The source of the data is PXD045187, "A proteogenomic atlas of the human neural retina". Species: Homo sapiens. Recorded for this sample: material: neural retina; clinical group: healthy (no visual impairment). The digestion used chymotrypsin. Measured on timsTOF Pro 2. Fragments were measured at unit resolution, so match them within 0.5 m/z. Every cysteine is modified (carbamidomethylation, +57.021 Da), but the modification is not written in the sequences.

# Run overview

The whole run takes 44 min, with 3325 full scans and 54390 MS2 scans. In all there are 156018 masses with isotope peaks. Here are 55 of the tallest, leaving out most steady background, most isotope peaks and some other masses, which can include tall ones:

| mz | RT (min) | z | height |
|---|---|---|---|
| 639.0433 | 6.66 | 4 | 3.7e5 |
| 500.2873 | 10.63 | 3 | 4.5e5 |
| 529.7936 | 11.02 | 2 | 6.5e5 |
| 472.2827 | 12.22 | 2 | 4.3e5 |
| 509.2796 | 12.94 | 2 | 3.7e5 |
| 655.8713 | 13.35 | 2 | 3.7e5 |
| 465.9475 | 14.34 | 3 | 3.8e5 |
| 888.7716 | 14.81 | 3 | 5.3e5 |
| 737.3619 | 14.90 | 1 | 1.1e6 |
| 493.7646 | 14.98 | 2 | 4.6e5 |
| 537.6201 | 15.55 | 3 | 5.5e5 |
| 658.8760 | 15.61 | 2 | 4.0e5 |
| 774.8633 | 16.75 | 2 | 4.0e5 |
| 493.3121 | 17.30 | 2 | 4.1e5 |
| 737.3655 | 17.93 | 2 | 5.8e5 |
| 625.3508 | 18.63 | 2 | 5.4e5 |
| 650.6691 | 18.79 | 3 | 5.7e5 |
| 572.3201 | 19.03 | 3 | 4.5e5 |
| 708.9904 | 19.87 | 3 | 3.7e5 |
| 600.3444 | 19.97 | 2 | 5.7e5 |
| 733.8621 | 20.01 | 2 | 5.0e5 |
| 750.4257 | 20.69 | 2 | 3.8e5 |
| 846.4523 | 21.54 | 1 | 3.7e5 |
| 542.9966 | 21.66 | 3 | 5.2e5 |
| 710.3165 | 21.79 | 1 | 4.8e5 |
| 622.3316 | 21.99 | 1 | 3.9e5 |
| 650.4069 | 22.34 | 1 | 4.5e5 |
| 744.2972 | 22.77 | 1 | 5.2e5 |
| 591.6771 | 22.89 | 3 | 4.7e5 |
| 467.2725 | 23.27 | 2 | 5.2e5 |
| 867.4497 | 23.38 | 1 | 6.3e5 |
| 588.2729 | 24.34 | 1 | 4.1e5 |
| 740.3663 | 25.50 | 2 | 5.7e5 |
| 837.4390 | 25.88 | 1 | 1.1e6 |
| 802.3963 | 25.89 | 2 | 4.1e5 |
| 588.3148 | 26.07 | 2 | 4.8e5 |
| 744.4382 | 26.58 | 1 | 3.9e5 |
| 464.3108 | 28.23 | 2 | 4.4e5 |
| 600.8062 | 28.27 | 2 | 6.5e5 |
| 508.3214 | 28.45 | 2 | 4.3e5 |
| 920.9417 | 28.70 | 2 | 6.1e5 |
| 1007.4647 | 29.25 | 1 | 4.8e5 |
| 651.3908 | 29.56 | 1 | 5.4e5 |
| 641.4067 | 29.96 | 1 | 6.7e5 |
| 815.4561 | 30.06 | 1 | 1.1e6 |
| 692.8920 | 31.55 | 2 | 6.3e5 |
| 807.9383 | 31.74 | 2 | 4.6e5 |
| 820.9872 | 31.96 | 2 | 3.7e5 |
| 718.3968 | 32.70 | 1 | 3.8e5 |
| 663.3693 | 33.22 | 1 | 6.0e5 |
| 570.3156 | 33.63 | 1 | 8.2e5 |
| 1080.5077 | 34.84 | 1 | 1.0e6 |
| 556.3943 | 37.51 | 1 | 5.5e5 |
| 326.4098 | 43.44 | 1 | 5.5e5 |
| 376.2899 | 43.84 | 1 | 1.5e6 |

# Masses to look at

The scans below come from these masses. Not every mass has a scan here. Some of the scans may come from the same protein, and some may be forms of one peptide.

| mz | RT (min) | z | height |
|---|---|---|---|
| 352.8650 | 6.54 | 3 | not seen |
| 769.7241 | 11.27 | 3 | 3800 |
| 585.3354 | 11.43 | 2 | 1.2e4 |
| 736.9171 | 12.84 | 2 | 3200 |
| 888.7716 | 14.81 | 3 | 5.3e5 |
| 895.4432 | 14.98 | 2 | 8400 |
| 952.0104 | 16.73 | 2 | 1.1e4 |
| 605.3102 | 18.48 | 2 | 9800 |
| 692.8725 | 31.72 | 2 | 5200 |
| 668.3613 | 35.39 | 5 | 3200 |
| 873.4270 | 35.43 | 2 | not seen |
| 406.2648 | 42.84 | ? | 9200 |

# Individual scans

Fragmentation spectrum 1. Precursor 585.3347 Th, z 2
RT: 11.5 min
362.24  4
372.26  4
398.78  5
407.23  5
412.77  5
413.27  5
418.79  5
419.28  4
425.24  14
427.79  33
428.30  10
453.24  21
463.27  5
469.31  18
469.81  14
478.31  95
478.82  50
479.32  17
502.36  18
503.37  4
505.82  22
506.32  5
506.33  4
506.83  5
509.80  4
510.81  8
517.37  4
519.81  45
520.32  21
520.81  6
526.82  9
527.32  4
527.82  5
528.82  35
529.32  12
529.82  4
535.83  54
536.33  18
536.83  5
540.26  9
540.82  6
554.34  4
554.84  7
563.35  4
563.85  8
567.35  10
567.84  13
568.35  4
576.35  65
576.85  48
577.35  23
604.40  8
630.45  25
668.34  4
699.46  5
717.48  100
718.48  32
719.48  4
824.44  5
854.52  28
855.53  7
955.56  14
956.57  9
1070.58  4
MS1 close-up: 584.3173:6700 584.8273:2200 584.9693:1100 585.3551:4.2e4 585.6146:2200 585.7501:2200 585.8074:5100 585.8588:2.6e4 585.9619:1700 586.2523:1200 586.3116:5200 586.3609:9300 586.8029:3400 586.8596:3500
What each peak is: a4 425.24 | y7²⁺ 427.79 | b4 453.24 | y8-H2O²⁺ 469.31 | y8²⁺ 478.31 | y4 502.36 | y4 13C 503.37 | b9²⁺ 519.81 | y9-H2O²⁺ 526.82 | y9²⁺ 535.83 | b5 540.26 | prec-H2O²⁺ 576.35 | y5 630.45 | b6 668.34 | y6-H2O 699.46 | y6 717.48 | y6 13C 718.48 | b7 824.44 | y7 854.52 | y7 13C 855.53 | y8 955.56 | y8 13C 956.57 | y9 1070.58
Peptide: VDTHSKRTLL (0.99)

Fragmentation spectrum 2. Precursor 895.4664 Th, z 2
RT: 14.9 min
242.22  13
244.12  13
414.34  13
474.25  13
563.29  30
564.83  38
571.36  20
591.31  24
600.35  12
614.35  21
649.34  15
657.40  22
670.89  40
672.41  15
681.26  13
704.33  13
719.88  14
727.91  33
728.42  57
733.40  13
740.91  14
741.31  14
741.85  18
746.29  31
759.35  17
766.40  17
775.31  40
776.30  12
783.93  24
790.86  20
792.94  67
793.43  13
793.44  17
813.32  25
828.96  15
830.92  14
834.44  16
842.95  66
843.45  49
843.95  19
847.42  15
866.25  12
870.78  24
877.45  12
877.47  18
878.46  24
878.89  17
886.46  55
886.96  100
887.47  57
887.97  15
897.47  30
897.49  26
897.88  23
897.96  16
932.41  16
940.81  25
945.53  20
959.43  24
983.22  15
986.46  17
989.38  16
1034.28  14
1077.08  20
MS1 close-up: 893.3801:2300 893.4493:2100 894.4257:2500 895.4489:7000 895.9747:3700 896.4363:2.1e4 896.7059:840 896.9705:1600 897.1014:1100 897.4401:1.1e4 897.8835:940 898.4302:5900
What each peak is: b2 242.22 | a4 414.34 | y5 563.29 | b10²⁺ 564.83 | b5 571.36 | b12²⁺ 670.89 | b6 672.41 | b13²⁺ 727.91 | y14²⁺ 775.31 | b15²⁺ 842.95 | y8 847.42 | prec-H2O²⁺ 886.46
Peptide: IKTVETRDGQVINETS (0.99)

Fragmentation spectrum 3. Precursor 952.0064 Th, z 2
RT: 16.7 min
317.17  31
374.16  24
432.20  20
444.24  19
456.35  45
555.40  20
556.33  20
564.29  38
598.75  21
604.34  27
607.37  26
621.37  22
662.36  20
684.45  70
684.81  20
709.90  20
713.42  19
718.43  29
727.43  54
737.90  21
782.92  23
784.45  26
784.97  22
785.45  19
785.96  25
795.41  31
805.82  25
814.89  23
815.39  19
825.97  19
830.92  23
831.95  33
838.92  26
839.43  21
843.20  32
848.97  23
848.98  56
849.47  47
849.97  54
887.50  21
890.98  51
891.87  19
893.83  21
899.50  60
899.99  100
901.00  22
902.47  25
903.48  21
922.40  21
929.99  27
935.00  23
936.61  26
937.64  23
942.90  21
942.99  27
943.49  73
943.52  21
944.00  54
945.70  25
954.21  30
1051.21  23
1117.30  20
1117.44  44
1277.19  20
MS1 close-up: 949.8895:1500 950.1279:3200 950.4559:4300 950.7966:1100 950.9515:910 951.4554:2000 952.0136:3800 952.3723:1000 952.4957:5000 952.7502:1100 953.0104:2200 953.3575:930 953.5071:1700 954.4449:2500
Compared with scan 2, this peptide measures about 113.08 Da heavier. Shifted by that mass, divided by the ion's charge: that scan's b5 to 684.45 (b6 here), b12²⁺ to 727.43 (b13²⁺ here), b15²⁺ to 899.50 (b16²⁺ here).
What each peak is: y4-H2O 432.20 | b4 456.35 | b5 555.40 | y6 662.36 | b6 684.45 | b13²⁺ 727.43 | y15²⁺ 838.92 | b15²⁺ 848.98 | b16²⁺ 899.50 | prec-H2O²⁺ 942.99
Peptide: LIKTVETRDGQVINETS (0.99)

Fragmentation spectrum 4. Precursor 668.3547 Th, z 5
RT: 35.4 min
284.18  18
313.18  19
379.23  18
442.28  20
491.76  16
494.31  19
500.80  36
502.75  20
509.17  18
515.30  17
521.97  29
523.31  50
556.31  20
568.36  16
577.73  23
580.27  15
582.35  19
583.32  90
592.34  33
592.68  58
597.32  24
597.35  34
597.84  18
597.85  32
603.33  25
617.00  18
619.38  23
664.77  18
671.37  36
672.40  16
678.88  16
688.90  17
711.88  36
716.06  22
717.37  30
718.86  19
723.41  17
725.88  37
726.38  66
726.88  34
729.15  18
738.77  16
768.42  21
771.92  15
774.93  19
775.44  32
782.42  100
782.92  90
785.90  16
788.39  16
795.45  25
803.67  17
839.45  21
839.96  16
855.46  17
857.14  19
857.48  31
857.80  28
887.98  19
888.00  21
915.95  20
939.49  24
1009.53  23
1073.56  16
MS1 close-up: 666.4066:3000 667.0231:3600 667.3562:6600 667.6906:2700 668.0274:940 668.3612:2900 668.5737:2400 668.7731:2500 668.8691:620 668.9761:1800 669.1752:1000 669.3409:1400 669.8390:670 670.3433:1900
What each peak is: y2 313.18 | y4 523.31 | b5 583.32 | y16³⁺ 592.68 | y10²⁺ or b15³⁺ 597.32 | b12²⁺ 725.88 | y14²⁺ 774.93 | b13²⁺ 782.42 | y15²⁺ 839.45 | y23³⁺ 857.48 | y16²⁺ 888.00 | b19²⁺ 1073.56
Peptide: KGYPHWPARIDELPEGAVKPPANKYPIFF (0.90)

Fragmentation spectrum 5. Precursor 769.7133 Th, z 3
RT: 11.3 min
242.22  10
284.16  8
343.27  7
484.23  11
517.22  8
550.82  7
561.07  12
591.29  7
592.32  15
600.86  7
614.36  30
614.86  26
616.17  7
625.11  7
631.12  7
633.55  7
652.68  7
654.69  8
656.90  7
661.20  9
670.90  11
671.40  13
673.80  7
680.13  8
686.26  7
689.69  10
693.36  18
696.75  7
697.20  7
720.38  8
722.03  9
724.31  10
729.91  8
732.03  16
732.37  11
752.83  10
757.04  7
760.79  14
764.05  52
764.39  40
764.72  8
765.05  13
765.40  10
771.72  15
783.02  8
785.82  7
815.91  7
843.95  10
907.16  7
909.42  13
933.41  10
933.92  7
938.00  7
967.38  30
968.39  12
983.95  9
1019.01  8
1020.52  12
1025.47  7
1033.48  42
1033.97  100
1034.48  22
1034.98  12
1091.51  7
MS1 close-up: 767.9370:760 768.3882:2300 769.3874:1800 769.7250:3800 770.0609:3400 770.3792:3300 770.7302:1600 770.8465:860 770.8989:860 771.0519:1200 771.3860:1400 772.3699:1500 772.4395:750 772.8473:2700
Against scan 2, this peptide measures about 517.20 Da heavier. Recurring here: scan 2's b2 and b12²⁺. Moved by the same mass, divided by the ion's charge: that scan's y14²⁺ to 1033.97 (y18²⁺ here).
What each peak is: b2 242.22 | b3 343.27 | y8²⁺ 484.23 | b11²⁺ 614.36 | y11²⁺ 654.69 | b12²⁺ 670.90 | y18³⁺ 689.69 | y6 724.31 | prec-H2O³⁺ 764.05 | y16²⁺ 933.41 | y8 967.38 | y8 13C 968.39 | b18²⁺ 1019.01 | y18²⁺ 1033.97
Peptide: IKTVETRDGQVINETSQHHD (0.90)

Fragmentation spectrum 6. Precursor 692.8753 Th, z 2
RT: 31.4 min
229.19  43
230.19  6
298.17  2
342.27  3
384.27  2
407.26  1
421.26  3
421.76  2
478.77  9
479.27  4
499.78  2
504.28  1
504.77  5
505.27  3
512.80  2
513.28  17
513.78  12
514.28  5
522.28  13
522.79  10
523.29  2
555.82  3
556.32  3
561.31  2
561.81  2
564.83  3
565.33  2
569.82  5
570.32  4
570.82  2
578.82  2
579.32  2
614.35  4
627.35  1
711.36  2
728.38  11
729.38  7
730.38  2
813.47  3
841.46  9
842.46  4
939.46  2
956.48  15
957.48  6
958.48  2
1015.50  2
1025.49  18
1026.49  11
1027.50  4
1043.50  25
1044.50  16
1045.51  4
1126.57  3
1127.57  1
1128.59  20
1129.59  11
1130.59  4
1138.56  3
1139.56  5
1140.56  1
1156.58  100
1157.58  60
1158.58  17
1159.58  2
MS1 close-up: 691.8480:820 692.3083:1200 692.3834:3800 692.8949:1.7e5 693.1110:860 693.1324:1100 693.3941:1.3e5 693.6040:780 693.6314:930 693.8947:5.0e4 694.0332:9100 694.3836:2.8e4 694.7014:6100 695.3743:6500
What each peak is: y2 229.19 | y3 342.27 | b3 384.27 | b7²⁺ 421.26 | b8²⁺ 478.77 | b4 513.28 | b9²⁺ 522.28 | b5 614.35 | b6-NH3 711.36 | b6 728.38 | a7 813.47 | b7 841.46 | b7 13C 842.46 | b8 956.48 | b8 13C 957.48 | a9 1015.50 | b9-H2O 1025.49 | b9 1043.50 | b9 13C 1044.50 | a10 1128.59 | b10-H2O 1138.56 | b10 1156.58 | y10 1157.58 | y10 13C 1158.58
Peptide: NLRETNLDSLPL (0.99)

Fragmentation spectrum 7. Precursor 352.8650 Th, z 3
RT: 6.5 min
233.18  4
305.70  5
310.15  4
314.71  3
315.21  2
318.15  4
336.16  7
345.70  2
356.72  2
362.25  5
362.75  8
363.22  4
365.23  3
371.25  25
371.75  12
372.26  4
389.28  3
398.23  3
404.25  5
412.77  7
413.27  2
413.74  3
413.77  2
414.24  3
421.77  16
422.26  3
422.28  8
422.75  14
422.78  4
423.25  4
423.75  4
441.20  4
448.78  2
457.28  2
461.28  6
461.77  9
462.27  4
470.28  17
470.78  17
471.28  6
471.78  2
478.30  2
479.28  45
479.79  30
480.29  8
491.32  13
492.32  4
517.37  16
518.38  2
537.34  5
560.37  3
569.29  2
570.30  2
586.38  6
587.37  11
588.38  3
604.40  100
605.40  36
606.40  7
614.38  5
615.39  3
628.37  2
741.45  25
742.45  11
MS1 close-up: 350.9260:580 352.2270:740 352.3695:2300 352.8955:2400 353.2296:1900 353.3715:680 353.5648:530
Relative to scan 1, the neutral mass is about 113.08 Da lighter. Moved by the same mass, divided by the ion's charge: scan 1's y4 to 389.28 (y3 here), y5 to 517.37 (y4 here), y6 to 604.40 (y5 here), y7 to 741.45 (y6 here), y8²⁺ to 421.77 (y7²⁺ here).
What each peak is: y2 233.18 | y6²⁺ or y3-H2O 371.25 | y3 389.28 | y7²⁺ 421.77 | y8-H2O²⁺ 470.28 | y8²⁺ 479.28 | y4 517.37 | y4 13C 518.38 | y5-NH3 587.37 | y5-NH3 13C 588.38 | y5 604.40 | y5 13C 605.40 | y6 741.45 | y6 13C 742.45
Peptide: VDTHSKRTL (0.99)

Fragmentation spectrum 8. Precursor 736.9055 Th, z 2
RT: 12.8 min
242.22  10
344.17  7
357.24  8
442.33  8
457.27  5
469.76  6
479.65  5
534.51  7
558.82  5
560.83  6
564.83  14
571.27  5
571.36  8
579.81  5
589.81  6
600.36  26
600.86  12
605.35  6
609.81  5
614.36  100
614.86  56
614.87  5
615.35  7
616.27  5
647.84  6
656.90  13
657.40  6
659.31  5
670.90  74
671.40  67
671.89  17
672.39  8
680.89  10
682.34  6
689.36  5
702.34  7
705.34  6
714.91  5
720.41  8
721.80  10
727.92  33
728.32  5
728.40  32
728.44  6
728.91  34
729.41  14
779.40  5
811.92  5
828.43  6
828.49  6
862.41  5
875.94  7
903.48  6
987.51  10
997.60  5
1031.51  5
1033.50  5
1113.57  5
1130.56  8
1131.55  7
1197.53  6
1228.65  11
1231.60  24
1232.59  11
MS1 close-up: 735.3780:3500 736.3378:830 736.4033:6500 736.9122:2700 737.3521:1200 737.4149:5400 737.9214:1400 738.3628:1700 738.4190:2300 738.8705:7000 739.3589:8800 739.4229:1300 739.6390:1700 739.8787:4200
Relative to scan 2, the neutral mass is about 317.12 Da lighter. Recurring here: scan 2's b2, b5, b10²⁺ and b12²⁺.
What each peak is: b2 242.22 | b4 442.33 | b10²⁺ 564.83 | b5 571.36 | b11²⁺ 614.36 | b12²⁺ 670.90 | prec-H2O²⁺ 727.92 | b7 828.49 | y9 1031.51 | y10-NH3 1113.57 | y10 1130.56 | y10 13C 1131.55 | y11 1231.60 | y11 13C 1232.59
Peptide: IKTVETRDGQVIN (0.99)

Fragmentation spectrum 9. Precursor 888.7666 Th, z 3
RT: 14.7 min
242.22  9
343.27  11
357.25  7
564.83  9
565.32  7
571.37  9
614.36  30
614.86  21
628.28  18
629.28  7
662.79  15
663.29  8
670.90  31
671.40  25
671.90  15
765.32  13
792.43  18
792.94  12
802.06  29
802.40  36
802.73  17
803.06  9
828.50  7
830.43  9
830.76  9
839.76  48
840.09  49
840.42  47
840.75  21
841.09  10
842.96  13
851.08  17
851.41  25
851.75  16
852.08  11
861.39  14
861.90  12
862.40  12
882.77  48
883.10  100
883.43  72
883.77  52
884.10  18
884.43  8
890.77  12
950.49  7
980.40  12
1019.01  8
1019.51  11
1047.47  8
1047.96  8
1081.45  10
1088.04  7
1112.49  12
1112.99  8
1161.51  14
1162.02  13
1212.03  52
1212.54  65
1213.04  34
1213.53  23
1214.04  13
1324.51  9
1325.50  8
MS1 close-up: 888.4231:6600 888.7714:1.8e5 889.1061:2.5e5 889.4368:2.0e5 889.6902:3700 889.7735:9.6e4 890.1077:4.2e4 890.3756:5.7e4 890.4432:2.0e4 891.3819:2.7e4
Compared with scan 5, the neutral mass is about 357.16 Da heavier. Recurring here: scan 5's b2, b3, b11²⁺ and b12²⁺. Moved by the same mass, divided by the ion's charge: scan 5's y6 to 1081.45 (y9 here), y8 to 1324.51 (y11 here), y8²⁺ to 662.79 (y11²⁺ here), y16²⁺ to 1112.49 (y19²⁺ here), y18²⁺ to 1212.54 (y21²⁺ here).
What each peak is: b2 242.22 | b3 343.27 | b10²⁺ 564.83 | b5 571.37 | b11²⁺ 614.36 | y5 628.28 | y5 13C 629.28 | y11²⁺ 662.79 | b12²⁺ 670.90 | y6 765.32 | b14²⁺ 792.43 | b21³⁺ 802.40 | b7 828.50 | b22³⁺ 840.09 | b15²⁺ 842.96 | y22³⁺ 851.41 | y15²⁺ 861.39 | prec-H2O³⁺ 883.10 | b17²⁺ 950.49 | y8 980.40 | b18²⁺ 1019.51 | y18²⁺ 1047.96 | y9 1081.45 | b19²⁺ 1088.04 | y19²⁺ 1112.49 | y20²⁺ 1161.51 | y21²⁺ 1212.54 | y11 1324.51 | y11 13C 1325.50
Peptide: IKTVETRDGQVINETSQHHDDLE (0.99)

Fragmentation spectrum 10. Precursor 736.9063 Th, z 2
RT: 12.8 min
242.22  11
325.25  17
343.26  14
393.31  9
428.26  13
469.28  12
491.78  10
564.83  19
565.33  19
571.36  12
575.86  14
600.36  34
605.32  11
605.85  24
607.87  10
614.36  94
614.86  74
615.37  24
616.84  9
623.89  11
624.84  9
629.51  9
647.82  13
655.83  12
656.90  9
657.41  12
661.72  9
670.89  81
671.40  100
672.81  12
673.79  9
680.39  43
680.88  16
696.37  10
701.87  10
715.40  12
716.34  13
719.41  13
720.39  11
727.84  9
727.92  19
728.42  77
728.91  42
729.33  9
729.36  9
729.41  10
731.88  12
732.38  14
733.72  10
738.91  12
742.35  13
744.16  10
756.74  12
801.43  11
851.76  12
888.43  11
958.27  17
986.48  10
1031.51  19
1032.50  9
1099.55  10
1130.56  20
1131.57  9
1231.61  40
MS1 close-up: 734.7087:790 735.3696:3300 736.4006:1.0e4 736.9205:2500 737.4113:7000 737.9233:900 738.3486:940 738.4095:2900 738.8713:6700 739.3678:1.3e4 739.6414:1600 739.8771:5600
Same precursor as scan 8 and at about the same time. Shared peaks include that scan's b2, b5, b11²⁺, b12²⁺, y9, y10 and y11.
What each peak is: b2 242.22 | b3-H2O 325.25 | b3 343.26 | b5 571.36 | b11²⁺ 614.36 | b12²⁺ 670.89 | y12²⁺ 680.39 | prec-H2O²⁺ 727.92 | y7 801.43 | y9 1031.51 | y9 13C 1032.50 | y10 1130.56 | y10 13C 1131.57 | y11 1231.61
Peptide: IKTVETRDGQVIN (0.99)

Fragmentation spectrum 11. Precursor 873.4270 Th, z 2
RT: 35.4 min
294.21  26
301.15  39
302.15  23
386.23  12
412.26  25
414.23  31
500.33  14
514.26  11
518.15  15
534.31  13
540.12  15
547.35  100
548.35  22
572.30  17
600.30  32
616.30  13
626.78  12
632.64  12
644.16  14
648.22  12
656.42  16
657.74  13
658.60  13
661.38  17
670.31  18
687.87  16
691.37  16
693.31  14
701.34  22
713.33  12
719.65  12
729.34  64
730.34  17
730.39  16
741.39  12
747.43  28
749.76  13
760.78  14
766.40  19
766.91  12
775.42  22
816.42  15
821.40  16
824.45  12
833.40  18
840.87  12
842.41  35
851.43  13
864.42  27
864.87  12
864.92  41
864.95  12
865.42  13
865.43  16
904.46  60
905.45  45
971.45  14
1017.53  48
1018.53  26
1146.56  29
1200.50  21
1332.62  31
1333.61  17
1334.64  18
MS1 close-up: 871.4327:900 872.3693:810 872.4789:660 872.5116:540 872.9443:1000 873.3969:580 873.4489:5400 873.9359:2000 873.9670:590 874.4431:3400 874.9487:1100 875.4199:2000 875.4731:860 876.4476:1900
What each peak is: y2 294.21 | b3 301.15 | a4 386.23 | b4 414.23 | y5 547.35 | y5 13C 548.35 | a5 572.30 | b5 600.30 | y6 661.38 | a6 701.34 | b6 729.34 | b6 13C 730.34 | y7 775.42 | y14²⁺ 816.42 | b7-H2O 824.45 | b7 842.41 | prec-H2O²⁺ 864.92 | y8 904.46 | b8 971.45 | y9 1017.53 | y9 13C 1018.53 | y10 1146.56 | y11 1332.62 | y11 13C 1333.61
Peptide: NEGLWEIENNPGVKF (0.99)

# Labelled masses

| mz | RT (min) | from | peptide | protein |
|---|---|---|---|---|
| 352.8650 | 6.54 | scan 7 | VDTHSKRTL | VIM |
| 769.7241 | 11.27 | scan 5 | IKTVETRDGQVINETSQHHD | VIM |
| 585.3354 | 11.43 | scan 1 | VDTHSKRTLL | VIM |
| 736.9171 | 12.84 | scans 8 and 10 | IKTVETRDGQVIN | VIM |
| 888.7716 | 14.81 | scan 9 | IKTVETRDGQVINETSQHHDDLE | VIM |
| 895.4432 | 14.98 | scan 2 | IKTVETRDGQVINETS | VIM |
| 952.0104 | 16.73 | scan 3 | LIKTVETRDGQVINETS | VIM |
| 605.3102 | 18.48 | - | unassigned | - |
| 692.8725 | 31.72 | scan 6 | NLRETNLDSLPL | VIM |
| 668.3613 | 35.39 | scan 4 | KGYPHWPARIDELPEGAVKPPANKYPIFF | HDGFL3 |
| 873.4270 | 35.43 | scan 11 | NEGLWEIENNPGVKF | HDGFL3 |
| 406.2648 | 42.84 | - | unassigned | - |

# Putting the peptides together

- Scans 1, 2, 3, 5, 6, 7, 8, 9 and 10: 8 peptides of Vimentin (VIM, P08670). These scans cover residues 422-466 of its 466 residues.
- Scans 4 and 11: 2 peptides of Hepatoma-derived growth factor-related protein 3 (HDGFL3, Q9Y3E1). These scans cover residues 20-48 and 82-96 of its 203 residues.